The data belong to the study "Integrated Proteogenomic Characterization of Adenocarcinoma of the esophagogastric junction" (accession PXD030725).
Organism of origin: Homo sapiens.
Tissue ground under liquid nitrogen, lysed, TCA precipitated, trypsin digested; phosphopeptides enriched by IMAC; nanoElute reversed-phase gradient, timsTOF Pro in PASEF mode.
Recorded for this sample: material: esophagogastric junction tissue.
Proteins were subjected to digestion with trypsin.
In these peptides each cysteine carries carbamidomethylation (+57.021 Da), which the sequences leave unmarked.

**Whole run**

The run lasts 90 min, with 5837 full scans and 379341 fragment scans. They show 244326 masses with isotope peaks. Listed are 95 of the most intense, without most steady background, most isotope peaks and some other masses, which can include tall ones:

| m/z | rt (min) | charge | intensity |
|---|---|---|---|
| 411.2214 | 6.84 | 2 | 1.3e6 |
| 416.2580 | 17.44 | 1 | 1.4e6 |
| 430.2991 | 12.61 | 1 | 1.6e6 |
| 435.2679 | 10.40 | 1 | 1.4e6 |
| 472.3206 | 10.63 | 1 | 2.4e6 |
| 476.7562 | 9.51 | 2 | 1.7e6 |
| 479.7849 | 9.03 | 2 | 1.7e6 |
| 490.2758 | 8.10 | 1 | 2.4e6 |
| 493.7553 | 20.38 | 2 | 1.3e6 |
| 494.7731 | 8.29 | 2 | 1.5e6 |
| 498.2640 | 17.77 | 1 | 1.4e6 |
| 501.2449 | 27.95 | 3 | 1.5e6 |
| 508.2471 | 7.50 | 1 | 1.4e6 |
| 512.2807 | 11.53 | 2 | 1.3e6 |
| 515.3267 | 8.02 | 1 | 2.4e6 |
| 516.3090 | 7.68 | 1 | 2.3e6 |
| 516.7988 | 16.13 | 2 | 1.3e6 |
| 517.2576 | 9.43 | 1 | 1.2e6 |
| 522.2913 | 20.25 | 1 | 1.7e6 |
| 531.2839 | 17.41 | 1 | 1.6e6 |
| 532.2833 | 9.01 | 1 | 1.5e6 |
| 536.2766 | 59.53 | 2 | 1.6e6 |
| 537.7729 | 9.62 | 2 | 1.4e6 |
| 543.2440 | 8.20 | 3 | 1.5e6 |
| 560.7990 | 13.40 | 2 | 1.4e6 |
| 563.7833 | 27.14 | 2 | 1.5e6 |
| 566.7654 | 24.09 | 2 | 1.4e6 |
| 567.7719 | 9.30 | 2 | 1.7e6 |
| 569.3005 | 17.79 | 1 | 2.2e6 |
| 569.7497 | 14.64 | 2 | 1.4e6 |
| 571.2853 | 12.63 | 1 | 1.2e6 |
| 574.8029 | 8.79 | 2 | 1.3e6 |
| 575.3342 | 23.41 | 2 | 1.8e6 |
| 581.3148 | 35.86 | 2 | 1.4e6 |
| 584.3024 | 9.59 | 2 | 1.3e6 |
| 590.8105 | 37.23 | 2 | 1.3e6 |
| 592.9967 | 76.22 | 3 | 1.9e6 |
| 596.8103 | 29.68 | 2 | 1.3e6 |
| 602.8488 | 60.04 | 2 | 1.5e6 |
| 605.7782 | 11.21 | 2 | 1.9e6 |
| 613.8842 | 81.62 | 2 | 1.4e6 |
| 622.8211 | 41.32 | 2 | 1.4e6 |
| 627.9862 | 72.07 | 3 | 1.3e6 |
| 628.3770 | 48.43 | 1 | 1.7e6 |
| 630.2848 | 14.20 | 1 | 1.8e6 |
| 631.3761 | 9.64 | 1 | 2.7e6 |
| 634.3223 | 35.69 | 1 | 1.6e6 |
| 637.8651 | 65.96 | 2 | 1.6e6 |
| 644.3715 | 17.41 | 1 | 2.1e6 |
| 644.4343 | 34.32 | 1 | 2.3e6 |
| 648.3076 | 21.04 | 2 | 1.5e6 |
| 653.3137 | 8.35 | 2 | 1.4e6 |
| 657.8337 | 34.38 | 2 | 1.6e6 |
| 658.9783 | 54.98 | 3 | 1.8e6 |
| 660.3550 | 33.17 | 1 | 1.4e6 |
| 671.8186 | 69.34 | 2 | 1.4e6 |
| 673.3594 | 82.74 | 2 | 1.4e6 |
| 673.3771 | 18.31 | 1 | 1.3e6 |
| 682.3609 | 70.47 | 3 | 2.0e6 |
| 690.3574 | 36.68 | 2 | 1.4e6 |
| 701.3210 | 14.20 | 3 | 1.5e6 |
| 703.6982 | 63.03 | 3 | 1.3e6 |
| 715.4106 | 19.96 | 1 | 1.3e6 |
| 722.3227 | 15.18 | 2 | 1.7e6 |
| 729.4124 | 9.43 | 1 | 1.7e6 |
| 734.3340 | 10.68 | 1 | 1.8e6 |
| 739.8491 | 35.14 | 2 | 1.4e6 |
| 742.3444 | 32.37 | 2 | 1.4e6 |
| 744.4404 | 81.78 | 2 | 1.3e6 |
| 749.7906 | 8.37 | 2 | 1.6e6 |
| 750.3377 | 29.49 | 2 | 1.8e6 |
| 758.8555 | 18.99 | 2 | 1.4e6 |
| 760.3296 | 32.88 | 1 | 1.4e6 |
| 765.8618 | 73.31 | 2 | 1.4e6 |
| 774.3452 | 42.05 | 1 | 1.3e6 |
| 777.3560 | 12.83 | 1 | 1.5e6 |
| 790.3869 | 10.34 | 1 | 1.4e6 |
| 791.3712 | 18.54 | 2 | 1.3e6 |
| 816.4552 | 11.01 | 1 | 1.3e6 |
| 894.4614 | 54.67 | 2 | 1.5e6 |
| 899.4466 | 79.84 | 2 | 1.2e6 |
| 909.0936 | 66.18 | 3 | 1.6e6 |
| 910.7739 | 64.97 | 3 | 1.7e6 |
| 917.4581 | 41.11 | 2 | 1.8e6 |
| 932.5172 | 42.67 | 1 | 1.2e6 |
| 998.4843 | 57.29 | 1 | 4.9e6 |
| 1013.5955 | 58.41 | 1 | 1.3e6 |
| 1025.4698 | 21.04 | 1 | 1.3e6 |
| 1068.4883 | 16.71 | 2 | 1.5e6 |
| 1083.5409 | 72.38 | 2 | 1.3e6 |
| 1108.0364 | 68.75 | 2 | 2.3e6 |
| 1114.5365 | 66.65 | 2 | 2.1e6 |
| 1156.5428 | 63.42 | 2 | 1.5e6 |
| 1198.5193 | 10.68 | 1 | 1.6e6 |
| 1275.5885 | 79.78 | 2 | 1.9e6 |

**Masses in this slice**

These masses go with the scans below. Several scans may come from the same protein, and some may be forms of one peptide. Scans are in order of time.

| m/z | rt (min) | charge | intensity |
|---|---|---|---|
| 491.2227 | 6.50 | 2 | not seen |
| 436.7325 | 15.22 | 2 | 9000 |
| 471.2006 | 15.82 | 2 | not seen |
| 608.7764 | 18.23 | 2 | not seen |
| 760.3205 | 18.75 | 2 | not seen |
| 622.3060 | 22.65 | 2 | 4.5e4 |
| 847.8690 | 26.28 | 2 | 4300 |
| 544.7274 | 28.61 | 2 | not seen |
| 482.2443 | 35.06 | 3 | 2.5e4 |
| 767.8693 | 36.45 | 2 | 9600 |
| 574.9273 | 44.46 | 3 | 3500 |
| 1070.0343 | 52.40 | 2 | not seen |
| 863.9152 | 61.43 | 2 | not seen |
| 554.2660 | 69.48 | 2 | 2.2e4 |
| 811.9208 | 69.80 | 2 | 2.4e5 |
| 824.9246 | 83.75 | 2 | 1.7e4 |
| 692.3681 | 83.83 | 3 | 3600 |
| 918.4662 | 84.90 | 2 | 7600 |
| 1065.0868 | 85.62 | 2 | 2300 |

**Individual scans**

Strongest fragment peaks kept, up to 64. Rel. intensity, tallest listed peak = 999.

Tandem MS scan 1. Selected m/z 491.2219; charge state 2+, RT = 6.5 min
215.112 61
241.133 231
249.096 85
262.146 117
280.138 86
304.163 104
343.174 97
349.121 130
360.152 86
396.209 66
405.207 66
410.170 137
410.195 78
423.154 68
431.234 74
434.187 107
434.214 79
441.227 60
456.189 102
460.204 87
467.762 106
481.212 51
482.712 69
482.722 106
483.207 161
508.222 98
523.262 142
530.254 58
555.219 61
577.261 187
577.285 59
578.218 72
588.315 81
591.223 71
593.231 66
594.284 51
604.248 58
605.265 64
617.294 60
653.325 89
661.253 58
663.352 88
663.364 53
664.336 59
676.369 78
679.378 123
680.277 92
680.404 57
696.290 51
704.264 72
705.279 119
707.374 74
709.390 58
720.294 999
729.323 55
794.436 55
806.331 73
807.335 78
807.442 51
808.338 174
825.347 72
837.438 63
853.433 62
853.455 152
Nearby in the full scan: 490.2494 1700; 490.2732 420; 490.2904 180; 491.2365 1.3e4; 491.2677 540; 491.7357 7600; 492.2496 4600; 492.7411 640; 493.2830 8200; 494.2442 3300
What it could be:
1. RETSMDSR: secure, 98%
Protein: PC4 and SFRS1-interacting protein (PSIP1, O75475)
Peak assignments:
m/z 262.146: y2
m/z 508.222: y4
m/z 696.290: y6
m/z 825.347: y7
m/z 605.265: b5
m/z 720.294: b6
m/z 807.335: b7
m/z 360.152: y3-NH3
m/z 578.218: y5-NH3
m/z 482.712: parent-NH3(2+)

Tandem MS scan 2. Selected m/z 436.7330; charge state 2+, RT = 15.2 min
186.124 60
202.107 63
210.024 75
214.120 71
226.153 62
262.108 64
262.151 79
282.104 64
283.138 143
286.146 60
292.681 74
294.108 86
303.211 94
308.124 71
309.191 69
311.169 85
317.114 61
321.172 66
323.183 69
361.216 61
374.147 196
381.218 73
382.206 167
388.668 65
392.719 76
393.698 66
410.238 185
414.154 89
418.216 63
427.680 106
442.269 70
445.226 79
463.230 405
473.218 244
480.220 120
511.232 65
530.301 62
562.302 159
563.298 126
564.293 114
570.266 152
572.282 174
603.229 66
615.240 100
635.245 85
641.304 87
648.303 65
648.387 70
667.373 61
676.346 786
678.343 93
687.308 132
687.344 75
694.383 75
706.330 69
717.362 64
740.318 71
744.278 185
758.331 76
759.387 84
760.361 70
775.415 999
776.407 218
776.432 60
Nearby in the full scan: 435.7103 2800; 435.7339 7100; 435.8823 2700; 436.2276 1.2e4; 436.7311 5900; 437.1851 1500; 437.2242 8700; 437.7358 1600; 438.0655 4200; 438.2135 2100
What it could be:
1. PVNVCVGK: secure, 99%
Protein: Alpha-1,2-mannosyltransferase ALG9 (ALG9, Q9H6U8)
Peak assignments:
m/z 463.230: y4
m/z 562.302: y5
m/z 676.346: y6
m/z 775.415: y7
m/z 311.169: b3
m/z 410.238: b4
m/z 570.266: b5
m/z 186.124: y2-H2O
m/z 374.147: internal NVC
m/z 473.218: internal VNVC

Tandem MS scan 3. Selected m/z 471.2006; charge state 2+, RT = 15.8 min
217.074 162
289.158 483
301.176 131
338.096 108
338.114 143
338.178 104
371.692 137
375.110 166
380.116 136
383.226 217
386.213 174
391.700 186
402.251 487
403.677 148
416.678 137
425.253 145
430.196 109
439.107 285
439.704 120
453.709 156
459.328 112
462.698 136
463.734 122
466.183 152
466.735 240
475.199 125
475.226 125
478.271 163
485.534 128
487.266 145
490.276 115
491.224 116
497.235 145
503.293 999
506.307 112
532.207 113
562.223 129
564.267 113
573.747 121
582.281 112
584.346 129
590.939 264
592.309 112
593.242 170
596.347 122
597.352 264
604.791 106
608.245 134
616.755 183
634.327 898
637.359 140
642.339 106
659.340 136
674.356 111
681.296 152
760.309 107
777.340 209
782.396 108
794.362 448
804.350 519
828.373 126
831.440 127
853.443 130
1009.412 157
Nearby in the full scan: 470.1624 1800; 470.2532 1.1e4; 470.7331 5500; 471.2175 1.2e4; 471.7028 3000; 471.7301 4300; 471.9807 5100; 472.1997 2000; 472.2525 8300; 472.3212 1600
What it could be:
1. M[+15.9949]CMTLGGR: secure, 99%
Protein: Mitochondrial inner membrane m-AAA protease component AFG3L2 (AFG3L2, Q9Y4W6)
Peak assignments:
m/z 289.158: y3
m/z 402.251: y4
m/z 503.293: y5
m/z 634.327: y6
m/z 794.362: y7
m/z 439.107: b3
m/z 777.340: y7-NH3
m/z 375.110: b3-CH4SO
m/z 462.698: parent-NH3(2+)

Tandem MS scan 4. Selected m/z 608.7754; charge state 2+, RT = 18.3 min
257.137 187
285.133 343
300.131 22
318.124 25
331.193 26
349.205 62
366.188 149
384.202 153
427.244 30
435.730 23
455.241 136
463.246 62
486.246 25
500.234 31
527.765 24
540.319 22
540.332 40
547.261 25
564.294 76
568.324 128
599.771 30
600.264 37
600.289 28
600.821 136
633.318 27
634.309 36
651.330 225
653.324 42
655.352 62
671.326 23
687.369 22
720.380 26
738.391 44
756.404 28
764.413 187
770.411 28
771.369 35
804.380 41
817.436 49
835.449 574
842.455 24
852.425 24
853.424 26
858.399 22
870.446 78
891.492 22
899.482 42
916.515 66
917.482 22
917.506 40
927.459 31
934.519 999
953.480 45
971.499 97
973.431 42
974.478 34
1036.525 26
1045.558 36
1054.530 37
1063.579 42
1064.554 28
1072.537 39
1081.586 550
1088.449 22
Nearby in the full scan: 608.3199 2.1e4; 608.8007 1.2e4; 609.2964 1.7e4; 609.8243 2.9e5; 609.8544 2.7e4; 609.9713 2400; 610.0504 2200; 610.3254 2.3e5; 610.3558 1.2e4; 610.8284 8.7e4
What it could be:
1. KDDSHWWSR: probable, 90%
Protein: Mitochondrial inner membrane m-AAA protease component AFG3L2 (AFG3L2, Q9Y4W6)
Peak assignments:
m/z 634.309: y4
m/z 771.369: y5
m/z 858.399: y6
m/z 973.431: y7
m/z 1088.449: y8
m/z 599.771: parent-H2O(2+)
m/z 600.264: parent-NH3(2+)

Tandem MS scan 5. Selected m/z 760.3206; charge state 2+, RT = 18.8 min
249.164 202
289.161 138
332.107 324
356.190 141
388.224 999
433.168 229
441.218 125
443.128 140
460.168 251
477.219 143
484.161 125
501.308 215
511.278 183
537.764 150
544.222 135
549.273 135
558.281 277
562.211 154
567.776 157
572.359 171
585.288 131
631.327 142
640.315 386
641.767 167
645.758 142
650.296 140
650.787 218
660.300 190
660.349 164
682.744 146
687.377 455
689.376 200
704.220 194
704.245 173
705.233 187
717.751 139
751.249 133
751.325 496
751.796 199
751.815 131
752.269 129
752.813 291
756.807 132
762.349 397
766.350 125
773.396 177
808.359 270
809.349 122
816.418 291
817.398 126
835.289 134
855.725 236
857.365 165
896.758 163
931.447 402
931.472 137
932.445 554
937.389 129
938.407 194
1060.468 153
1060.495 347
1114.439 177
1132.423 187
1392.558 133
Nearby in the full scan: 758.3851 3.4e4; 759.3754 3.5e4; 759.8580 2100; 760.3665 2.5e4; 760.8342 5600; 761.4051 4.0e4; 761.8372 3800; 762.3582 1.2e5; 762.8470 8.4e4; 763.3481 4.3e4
What it could be:
1. SDEQEDEDAIVNR: secure, 99%
Protein: Limb region 1 protein homolog (LMBR1, Q8WVP7)
Peak assignments:
m/z 289.161: y2
m/z 388.224: y3
m/z 501.308: y4
m/z 572.359: y5
m/z 687.377: y6
m/z 816.418: y7
m/z 931.447: y8
m/z 1060.495: y9
m/z 332.107: b3
m/z 460.168: b4
m/z 704.245: b6
m/z 1132.423: b10
m/z 650.296: y11-H2O(2+)
m/z 650.787: y11-NH3(2+)
m/z 751.325: parent-H2O(2+)
m/z 751.815: parent-NH3(2+)

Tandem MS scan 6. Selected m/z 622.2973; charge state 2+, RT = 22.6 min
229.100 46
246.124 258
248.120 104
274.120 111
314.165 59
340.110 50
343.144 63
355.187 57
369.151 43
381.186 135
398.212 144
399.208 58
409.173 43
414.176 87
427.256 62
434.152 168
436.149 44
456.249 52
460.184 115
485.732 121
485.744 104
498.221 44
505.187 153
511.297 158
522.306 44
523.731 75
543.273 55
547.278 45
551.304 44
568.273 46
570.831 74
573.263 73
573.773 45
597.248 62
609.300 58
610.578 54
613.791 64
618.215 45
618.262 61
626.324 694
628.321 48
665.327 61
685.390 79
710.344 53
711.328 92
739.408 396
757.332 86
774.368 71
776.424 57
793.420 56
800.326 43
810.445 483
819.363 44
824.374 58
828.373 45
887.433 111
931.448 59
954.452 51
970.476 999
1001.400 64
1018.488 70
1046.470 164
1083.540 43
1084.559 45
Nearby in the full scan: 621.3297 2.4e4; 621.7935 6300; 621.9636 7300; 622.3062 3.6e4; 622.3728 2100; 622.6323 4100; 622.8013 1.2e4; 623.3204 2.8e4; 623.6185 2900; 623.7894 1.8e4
What it could be:
1. CLCAIDIHNK: secure, 99%
Protein: Ergosterol biosynthetic protein 28 homolog (ERG28, Q9UKR5)
Peak assignments:
m/z 398.212: y3
m/z 511.297: y4
m/z 626.324: y5
m/z 739.408: y6
m/z 810.445: y7
m/z 970.476: y8
m/z 485.744: y8(2+)
m/z 274.120: b2
m/z 434.152: b3
m/z 505.187: b4
m/z 618.262: b5
m/z 381.186: y3-NH3
m/z 609.300: y5-NH3
m/z 793.420: y7-NH3
m/z 828.373: b7-H2O
m/z 246.124: a2
m/z 613.791: parent-NH3(2+)
m/z 460.184: internal CAID

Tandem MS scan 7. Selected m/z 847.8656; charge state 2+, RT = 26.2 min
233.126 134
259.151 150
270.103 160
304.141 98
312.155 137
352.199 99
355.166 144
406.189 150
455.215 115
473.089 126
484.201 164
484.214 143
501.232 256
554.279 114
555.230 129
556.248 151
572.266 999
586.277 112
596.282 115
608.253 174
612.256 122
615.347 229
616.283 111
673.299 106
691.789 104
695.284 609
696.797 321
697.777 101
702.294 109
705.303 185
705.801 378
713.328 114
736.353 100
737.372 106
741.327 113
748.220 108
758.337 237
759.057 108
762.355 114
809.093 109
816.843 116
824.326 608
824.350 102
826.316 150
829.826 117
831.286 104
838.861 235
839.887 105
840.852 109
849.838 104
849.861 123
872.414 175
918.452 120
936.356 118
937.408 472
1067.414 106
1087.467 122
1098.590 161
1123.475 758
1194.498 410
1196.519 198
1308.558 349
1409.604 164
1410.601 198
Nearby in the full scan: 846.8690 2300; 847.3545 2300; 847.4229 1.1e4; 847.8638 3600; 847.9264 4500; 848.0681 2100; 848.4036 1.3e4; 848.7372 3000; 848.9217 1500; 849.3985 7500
What it could be:
1. DGLTNAGELESDSGSDK: secure, 99%
Protein: Polycomb complex protein BMI-1 (BMI1, P35226)
Peak assignments:
m/z 406.189: y4
m/z 608.253: y6
m/z 695.284: y7
m/z 824.326: y8
m/z 937.408: y9
m/z 1123.475: y11
m/z 1194.498: y12
m/z 1308.558: y13
m/z 1409.604: y14
m/z 705.303: y14(2+)
m/z 501.232: b5
m/z 572.266: b6
m/z 758.337: b8
m/z 696.797: y14-NH3(2+)
m/z 484.201: b5-NH3
m/z 555.230: b6-NH3
m/z 612.256: b7-NH3
m/z 838.861: parent-H2O(2+)
m/z 1410.601: y14+i

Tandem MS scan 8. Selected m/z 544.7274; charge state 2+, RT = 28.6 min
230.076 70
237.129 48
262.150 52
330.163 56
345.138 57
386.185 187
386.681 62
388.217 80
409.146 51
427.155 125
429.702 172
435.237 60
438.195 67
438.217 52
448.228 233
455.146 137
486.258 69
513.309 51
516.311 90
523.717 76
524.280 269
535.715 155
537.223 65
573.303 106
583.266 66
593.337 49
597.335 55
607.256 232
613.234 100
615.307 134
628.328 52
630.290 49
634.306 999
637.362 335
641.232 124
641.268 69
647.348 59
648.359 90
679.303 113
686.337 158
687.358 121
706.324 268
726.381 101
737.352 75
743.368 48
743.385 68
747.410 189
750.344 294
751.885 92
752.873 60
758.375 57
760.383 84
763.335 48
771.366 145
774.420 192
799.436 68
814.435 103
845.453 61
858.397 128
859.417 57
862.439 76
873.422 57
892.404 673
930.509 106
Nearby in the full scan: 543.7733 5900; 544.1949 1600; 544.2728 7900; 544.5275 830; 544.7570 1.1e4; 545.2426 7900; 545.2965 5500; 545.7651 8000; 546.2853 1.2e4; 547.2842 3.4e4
Relative to scan 4, this peptide measures about 128.10 Da lighter. Recurring here: scan 4's y4, y5 and y6.
What it could be:
1. DDSHWWSR: secure, 99%
Protein: Mitochondrial inner membrane m-AAA protease component AFG3L2 (AFG3L2, Q9Y4W6)
Peak assignments:
m/z 262.150: y2
m/z 448.228: y3
m/z 634.306: y4
m/z 771.366: y5
m/z 386.185: y5(2+)
m/z 858.397: y6
m/z 429.702: y6(2+)
m/z 455.146: b4
m/z 641.232: b5
m/z 427.155: a4
m/z 613.234: a5

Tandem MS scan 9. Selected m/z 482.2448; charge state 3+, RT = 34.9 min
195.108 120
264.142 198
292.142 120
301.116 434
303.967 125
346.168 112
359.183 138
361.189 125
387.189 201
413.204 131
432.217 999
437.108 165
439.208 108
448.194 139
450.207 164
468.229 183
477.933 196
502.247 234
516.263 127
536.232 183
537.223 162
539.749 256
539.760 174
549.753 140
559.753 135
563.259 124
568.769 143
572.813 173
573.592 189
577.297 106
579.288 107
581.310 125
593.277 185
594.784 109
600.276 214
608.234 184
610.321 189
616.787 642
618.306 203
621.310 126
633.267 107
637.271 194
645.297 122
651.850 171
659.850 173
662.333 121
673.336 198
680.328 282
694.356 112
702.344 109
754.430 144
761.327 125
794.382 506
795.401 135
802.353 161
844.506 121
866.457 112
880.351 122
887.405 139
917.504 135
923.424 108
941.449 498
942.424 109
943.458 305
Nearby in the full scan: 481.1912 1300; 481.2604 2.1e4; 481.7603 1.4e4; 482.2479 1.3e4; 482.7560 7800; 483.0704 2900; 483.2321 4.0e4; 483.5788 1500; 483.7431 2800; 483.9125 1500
What it could be:
1. VLPGHFNTFGAER: secure, 99%
Protein: Acyl-coenzyme A thioesterase MBLAC2 (MBLAC2, Q68D91)
Peak assignments:
m/z 432.217: y4
m/z 579.288: y5
m/z 680.328: y6
m/z 794.382: y7
m/z 941.449: y8
m/z 539.760: y9(2+)
m/z 616.787: y11(2+)
m/z 673.336: y12(2+)
m/z 866.457: b8
m/z 662.333: y6-H2O
m/z 923.424: y8-H2O
m/z 559.753: y10-NH3(2+)
m/z 292.142: internal PGH
m/z 439.208: internal PGHF

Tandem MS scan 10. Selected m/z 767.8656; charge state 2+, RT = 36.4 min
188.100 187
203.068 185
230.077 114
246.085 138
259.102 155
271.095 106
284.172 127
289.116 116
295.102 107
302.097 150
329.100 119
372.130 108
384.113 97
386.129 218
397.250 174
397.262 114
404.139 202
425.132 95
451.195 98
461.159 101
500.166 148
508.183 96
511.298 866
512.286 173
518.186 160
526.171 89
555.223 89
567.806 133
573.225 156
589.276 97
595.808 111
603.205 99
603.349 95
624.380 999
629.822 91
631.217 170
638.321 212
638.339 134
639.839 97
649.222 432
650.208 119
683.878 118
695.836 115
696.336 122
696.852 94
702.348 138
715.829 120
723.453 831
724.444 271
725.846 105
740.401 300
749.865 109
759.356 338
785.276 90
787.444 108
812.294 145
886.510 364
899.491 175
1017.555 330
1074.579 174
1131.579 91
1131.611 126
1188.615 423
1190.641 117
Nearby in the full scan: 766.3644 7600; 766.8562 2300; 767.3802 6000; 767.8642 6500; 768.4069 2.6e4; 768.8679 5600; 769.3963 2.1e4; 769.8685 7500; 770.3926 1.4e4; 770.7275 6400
What it could be:
1. SGDSGGGMYVINLHK: secure, 99%
Protein: DNA-directed RNA polymerase III subunit RPC3 (POLR3C, Q9BUI4)
Peak assignments:
m/z 284.172: y2
m/z 397.250: y3
m/z 511.298: y4
m/z 624.380: y5
m/z 723.453: y6
m/z 886.510: y7
m/z 1017.555: y8
m/z 1074.579: y9
m/z 1131.611: y10
m/z 1188.615: y11
m/z 638.321: y12(2+)
m/z 695.836: y13(2+)
m/z 404.139: b5
m/z 461.159: b6
m/z 518.186: b7
m/z 649.222: b8
m/z 812.294: b9
m/z 629.822: y12-NH3(2+)
m/z 715.829: y14-NH3(2+)
m/z 386.129: b5-H2O
m/z 500.166: b7-H2O
m/z 631.217: b8-H2O
m/z 759.356: parent-NH3(2+)
m/z 203.068: internal DS
m/z 259.102: internal SGGG
m/z 696.336: y13(2+)+i

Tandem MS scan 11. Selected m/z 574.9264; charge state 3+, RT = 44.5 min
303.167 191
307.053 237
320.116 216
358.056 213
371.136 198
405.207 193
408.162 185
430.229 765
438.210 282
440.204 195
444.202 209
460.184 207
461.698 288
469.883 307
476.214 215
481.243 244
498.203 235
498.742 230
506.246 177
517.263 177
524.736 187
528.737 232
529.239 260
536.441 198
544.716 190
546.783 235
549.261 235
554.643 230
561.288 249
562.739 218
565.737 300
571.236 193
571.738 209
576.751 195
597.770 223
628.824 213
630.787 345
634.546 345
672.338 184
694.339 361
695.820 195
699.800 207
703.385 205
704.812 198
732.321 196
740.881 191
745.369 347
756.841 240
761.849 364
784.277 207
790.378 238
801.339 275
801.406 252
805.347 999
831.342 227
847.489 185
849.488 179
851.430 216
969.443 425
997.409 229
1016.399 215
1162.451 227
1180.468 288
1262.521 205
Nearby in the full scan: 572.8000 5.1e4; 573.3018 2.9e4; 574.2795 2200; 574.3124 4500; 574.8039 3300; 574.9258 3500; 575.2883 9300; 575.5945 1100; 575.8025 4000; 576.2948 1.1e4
What it could be:
1. LSDFGFSCHLEPGEK: secure, 99%
Protein: Phosphorylase b kinase gamma catalytic chain, liver/testis isoform (PHKG2, P15735)
Peak assignments:
m/z 430.229: y4
m/z 405.207: y7(2+)
m/z 969.443: y8
m/z 528.737: y9(2+)
m/z 630.787: y11(2+)
m/z 469.883: y12(3+)
m/z 761.849: y13(2+)
m/z 805.347: y14(2+)
m/z 695.820: b12(2+)
m/z 476.214: y8-H2O(2+)
m/z 529.239: y9(2+)+i

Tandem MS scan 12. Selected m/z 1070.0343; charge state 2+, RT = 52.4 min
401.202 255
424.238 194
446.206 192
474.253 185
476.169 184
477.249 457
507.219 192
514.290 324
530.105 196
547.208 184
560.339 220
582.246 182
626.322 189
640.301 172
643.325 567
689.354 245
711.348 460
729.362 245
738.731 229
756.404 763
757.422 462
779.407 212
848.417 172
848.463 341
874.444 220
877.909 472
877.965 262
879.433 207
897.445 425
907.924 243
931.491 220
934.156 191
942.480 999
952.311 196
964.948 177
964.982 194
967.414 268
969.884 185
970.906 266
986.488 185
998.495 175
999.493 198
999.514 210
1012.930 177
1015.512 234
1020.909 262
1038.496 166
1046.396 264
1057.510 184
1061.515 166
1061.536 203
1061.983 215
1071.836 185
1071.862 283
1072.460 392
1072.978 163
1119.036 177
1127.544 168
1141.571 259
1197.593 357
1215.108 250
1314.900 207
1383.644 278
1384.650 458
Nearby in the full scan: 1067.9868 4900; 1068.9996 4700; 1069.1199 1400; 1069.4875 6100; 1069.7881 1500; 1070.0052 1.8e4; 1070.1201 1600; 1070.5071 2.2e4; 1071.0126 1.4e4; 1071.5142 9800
What it could be:
1. VLTAEELN[+0.9840]AAQTSVAYGCIK: probable, 90%
Protein: Arginine--tRNA ligase, cytoplasmic (RARS1, P54136)
Peak assignments:
m/z 477.249: y4
m/z 640.301: y5
m/z 711.348: y6
m/z 897.445: y8
m/z 998.495: y9
m/z 1197.593: y11
m/z 1383.644: y13
m/z 877.909: y16(2+)
m/z 514.290: b5
m/z 643.325: b6
m/z 756.404: b7
m/z 942.480: b9
m/z 1141.571: b11
m/z 879.433: y8-H2O
m/z 1061.515: parent-NH3(2+)
m/z 999.493: y9+i
m/z 1384.650: y13+i

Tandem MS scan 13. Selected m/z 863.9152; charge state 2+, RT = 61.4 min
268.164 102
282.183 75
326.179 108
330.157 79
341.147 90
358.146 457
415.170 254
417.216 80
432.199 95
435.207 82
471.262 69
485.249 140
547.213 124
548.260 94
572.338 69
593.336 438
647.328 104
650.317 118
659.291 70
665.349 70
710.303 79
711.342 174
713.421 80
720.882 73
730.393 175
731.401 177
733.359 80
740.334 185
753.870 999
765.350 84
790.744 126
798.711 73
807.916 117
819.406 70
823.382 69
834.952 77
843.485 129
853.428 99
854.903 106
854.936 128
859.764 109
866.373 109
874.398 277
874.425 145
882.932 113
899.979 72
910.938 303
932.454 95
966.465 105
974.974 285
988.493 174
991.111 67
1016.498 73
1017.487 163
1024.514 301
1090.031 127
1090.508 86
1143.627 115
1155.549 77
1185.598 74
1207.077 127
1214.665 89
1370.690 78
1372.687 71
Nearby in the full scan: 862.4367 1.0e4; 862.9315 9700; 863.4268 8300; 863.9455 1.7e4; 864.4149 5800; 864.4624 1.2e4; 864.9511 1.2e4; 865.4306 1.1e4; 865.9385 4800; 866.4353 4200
What it could be:
1. GYHGPLDLYPEFYR: secure, 99%
Protein: Alpha-1,2-mannosyltransferase ALG9 (ALG9, Q9H6U8)
Peak assignments:
m/z 485.249: y3
m/z 711.342: y5
m/z 874.398: y6
m/z 753.870: y12(2+)
m/z 358.146: b3
m/z 415.170: b4
m/z 740.334: b7
m/z 853.428: b8
m/z 548.260: b10-H2O(2+)
m/z 330.157: a3
m/z 854.903: parent-H2O(2+)
m/z 268.164: internal GPL

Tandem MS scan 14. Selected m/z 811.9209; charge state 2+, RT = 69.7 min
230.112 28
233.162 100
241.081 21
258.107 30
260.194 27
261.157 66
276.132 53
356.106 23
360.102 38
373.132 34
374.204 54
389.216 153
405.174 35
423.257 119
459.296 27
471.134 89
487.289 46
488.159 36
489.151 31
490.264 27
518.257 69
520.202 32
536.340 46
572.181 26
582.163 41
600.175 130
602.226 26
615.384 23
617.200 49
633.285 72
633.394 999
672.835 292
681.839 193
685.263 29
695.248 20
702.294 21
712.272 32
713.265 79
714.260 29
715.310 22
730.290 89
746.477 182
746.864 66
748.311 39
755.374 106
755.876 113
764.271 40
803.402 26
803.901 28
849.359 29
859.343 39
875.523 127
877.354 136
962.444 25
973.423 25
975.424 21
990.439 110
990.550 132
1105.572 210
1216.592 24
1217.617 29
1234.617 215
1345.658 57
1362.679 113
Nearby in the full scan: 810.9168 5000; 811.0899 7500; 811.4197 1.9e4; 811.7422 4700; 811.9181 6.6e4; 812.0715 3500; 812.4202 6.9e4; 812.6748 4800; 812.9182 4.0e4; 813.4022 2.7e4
What it could be:
1. LFQEDDEIPLYLK: secure, 99%
Protein: Cytochrome c oxidase subunit 7A2, mitochondrial (COX7A2, P14406)
Peak assignments:
m/z 260.194: y2
m/z 423.257: y3
m/z 536.340: y4
m/z 633.394: y5
m/z 746.477: y6
m/z 875.523: y7
m/z 990.550: y8
m/z 1105.572: y9
m/z 1234.617: y10
m/z 1362.679: y11
m/z 681.839: y11(2+)
m/z 755.374: y12(2+)
m/z 261.157: b2
m/z 389.216: b3
m/z 518.257: b4
m/z 633.285: b5
m/z 748.311: b6
m/z 877.354: b7
m/z 990.439: b8
m/z 1216.592: y10-H2O
m/z 1345.658: y11-NH3
m/z 672.835: y11-H2O(2+)
m/z 746.864: y12-NH3(2+)
m/z 730.290: b6-H2O
m/z 859.343: b7-H2O
m/z 973.423: b8-NH3
m/z 233.162: a2
m/z 490.264: a4
m/z 849.359: a7
m/z 962.444: a8
m/z 803.402: parent-NH3(2+)
m/z 230.112: internal QE-CO
m/z 258.107: internal QE
m/z 276.132: internal FQ
m/z 360.102: internal EDD
m/z 373.132: internal QED
m/z 374.204: internal PLY
m/z 405.174: internal FQE
m/z 487.289: internal IPLY
m/z 488.159: internal QEDD
m/z 520.202: internal FQED
m/z 755.876: y12(2+)+i
m/z 803.901: parent-NH3(2+)+i

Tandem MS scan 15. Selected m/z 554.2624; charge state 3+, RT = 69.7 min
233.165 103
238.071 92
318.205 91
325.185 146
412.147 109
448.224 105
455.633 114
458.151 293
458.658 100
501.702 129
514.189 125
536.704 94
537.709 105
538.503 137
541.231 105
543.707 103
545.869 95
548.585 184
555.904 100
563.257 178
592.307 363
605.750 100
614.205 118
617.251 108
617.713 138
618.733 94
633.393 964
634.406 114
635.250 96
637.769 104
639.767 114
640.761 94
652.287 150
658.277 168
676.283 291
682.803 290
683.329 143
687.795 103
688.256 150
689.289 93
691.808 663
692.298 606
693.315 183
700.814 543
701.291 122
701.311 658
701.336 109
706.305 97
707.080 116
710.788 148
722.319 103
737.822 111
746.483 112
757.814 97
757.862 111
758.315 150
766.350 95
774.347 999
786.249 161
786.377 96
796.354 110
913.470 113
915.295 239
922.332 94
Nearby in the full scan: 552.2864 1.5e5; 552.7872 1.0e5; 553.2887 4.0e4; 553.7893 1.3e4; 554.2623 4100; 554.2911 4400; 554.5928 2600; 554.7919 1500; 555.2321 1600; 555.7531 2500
What it could be:
1. LFQEDDEIPLYLK and a calcium ion in place of two protons (+37.947 Da), position not fixed by the fragments: uncertain, 40%
Protein: Cytochrome c oxidase subunit 7A2, mitochondrial (COX7A2, P14406), if the peptide is right
Peak assignments:
m/z 633.393: y5
m/z 746.483: y6
m/z 913.470: y7
m/z 700.814: y11(2+)
m/z 774.347: y12(2+)
m/z 915.295: b7
m/z 563.257: y9-H2O(2+)
m/z 691.808: y11-H2O(2+)
m/z 692.298: y11-NH3(2+)
m/z 233.165: a2
m/z 548.585: parent-NH3(3+)
m/z 701.311: y11(2+)+i

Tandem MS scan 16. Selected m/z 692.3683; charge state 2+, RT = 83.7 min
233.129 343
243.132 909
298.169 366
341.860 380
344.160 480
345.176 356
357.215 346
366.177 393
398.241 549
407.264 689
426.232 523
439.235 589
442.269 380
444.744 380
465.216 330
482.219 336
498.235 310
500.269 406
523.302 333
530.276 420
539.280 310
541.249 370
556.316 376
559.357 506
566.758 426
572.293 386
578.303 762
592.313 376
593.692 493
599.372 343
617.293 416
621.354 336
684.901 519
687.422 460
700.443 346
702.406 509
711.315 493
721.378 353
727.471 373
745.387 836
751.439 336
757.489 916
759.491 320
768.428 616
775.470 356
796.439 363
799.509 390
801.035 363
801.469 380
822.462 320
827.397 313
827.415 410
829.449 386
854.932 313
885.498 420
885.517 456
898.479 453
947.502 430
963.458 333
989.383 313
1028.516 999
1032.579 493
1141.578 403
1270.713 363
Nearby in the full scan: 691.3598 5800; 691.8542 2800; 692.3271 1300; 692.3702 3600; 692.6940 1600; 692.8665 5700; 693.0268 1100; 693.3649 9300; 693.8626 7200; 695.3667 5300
What it could be:
1. LEIMEFVN[+0.9840]FLK: uncertain, 60%
Protein: Mitochondrial inner membrane m-AAA protease component AFG3L2 (AFG3L2, Q9Y4W6), if the peptide is right
Peak assignments:
m/z 407.264: y3
m/z 621.354: y5
m/z 768.428: y6
m/z 1028.516: y8
m/z 1141.578: y9
m/z 243.132: b2

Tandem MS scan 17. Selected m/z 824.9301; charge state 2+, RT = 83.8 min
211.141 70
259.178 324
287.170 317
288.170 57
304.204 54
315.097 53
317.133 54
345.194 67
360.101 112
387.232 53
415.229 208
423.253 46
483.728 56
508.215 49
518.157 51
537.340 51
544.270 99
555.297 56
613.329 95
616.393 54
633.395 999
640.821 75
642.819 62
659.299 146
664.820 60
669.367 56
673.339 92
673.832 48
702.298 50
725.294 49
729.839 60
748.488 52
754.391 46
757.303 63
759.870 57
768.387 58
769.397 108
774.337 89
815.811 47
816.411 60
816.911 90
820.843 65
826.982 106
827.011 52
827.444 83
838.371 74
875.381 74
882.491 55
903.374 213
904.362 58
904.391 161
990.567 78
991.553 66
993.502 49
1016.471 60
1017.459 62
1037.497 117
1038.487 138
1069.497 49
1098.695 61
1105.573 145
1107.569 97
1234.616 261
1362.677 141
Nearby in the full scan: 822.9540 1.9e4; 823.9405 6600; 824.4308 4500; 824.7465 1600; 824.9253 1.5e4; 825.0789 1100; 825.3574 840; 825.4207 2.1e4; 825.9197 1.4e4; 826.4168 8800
Compared with scan 14, the neutral mass is about 26.02 Da heavier. The peaks in common include that scan's y3, y5, y8, y9, y10 and y11. Moved by the same mass: scan 14's b2 to 287.170, b3 to 415.229, b4 to 544.270, b5 to 659.299, b6 to 774.337.
What it could be:
1. [+26.0157]-LFQEDDEIPLYLK: probable, 85%
Protein: Cytochrome c oxidase subunit 7A2, mitochondrial (COX7A2, P14406)
Peak assignments:
m/z 423.253: y3
m/z 633.395: y5
m/z 990.567: y8
m/z 1105.573: y9
m/z 1234.616: y10
m/z 1362.677: y11
m/z 287.170: b2
m/z 415.229: b3
m/z 544.270: b4
m/z 659.299: b5
m/z 774.337: b6
m/z 903.374: b7
m/z 1016.471: b8
m/z 673.339: y11-NH3(2+)
m/z 757.303: b6-NH3
m/z 259.178: a2
m/z 387.232: a3
m/z 875.381: a7
m/z 816.411: parent-NH3(2+)
m/z 360.101: internal EDD
m/z 816.911: parent-NH3(2+)+i

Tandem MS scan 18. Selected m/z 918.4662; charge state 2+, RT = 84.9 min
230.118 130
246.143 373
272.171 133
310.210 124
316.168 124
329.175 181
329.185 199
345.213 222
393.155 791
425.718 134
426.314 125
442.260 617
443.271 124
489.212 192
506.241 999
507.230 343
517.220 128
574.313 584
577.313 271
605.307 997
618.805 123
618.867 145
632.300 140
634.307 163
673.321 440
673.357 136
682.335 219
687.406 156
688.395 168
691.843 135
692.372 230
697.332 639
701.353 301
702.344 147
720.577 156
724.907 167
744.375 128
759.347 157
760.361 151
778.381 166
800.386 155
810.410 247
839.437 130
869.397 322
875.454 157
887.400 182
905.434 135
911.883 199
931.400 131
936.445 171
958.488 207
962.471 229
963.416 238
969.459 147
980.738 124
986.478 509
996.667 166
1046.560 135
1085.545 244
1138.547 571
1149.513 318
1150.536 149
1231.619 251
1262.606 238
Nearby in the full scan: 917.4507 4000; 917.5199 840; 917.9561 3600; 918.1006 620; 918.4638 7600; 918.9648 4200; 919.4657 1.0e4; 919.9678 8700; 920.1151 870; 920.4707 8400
What it could be:
1. NMFLVGEGDSVITQVLN: secure, 99%
Protein: PC4 and SFRS1-interacting protein (PSIP1, O75475)
Peak assignments:
m/z 246.143: y2
m/z 345.213: y3
m/z 574.313: y5
m/z 687.406: y6
m/z 1231.619: y12
m/z 393.155: b3
m/z 506.241: b4
m/z 605.307: b5
m/z 963.416: b9
m/z 1149.513: b11
m/z 1262.606: b12
m/z 489.212: b4-NH3
m/z 577.313: a5
m/z 442.260: internal VITQ

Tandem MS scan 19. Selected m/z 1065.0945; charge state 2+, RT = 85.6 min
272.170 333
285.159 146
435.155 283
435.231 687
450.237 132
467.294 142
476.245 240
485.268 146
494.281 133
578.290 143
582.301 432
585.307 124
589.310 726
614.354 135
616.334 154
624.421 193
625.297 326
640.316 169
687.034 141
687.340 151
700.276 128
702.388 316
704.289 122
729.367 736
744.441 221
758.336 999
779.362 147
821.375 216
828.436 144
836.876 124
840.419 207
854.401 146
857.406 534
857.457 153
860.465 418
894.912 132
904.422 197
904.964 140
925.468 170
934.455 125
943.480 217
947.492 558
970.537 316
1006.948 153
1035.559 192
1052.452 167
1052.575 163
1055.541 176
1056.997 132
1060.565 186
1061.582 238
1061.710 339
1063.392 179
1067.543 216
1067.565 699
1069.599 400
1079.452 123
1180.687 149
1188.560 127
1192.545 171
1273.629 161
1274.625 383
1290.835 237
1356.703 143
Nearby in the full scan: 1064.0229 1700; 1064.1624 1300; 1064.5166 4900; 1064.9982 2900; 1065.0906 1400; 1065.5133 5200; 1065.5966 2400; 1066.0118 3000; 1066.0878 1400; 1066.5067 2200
What it could be:
1. IIGNCVSILVLSSALPVMSR: probable, 90%
Protein: Limb region 1 protein homolog (LMBR1, Q8WVP7)
Peak assignments:
m/z 589.310: y5
m/z 702.388: y6
m/z 860.465: y8
m/z 947.492: y9
m/z 1060.565: y10
m/z 857.457: b8
m/z 970.537: b9
m/z 1069.599: b10
m/z 943.480: y18-NH3(2+)
m/z 640.316: b6-NH3
m/z 840.419: b8-NH3
m/z 1052.575: b10-NH3

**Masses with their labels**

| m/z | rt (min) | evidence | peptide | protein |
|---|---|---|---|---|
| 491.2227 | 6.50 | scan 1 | RETSMDSR | PSIP1 |
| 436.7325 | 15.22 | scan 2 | PVNVCVGK | ALG9 |
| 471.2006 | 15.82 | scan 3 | M[+15.9949]CMTLGGR | AFG3L2 |
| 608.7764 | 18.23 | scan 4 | KDDSHWWSR | AFG3L2 |
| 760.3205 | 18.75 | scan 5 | SDEQEDEDAIVNR | LMBR1 |
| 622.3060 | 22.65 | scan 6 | CLCAIDIHNK | ERG28 |
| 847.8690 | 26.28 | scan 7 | DGLTNAGELESDSGSDK | BMI1 |
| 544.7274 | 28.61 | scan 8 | DDSHWWSR | AFG3L2 |
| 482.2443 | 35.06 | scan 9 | VLPGHFNTFGAER | MBLAC2 |
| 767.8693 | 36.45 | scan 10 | SGDSGGGMYVINLHK | POLR3C |
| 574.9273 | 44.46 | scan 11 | LSDFGFSCHLEPGEK | PHKG2 |
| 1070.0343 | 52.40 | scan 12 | VLTAEELN[+0.9840]AAQTSVAYGCIK | RARS1 |
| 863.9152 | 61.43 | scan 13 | GYHGPLDLYPEFYR | ALG9 |
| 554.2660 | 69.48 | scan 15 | LFQEDDEIPLYLK plus a calcium ion in place of two protons (+37.947 Da), site not determined (only a guess) | COX7A2, if the peptide is right |
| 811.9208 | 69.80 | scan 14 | LFQEDDEIPLYLK | COX7A2 |
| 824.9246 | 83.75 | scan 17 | [+26.0157]-LFQEDDEIPLYLK | COX7A2 |
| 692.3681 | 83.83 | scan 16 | LEIMEFVN[+0.9840]FLK (uncertain) | AFG3L2, if the peptide is right |
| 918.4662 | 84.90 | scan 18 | NMFLVGEGDSVITQVLN | PSIP1 |
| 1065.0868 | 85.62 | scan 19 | IIGNCVSILVLSSALPVMSR | LMBR1 |

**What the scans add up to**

- Scans 1 and 18: 2 peptides of PC4 and SFRS1-interacting protein (PSIP1, O75475). These scans cover residues 344-351 and 425-441 of its 530 residues.
- Scans 2 and 13: 2 peptides of Alpha-1,2-mannosyltransferase ALG9 (ALG9, Q9H6U8). These scans cover residues 435-448 and 463-470 of its 611 residues.
- Scans 3, 4 and 8: 3 peptides of Mitochondrial inner membrane m-AAA protease component AFG3L2 (AFG3L2, Q9Y4W6). These scans cover residues 122-130 and 625-632 of its 797 residues. Scan 16 may belong here too.
- Scans 5 and 19: 2 peptides of Limb region 1 protein homolog (LMBR1, Q8WVP7). These scans cover residues 46-58 and 387-406 of its 490 residues.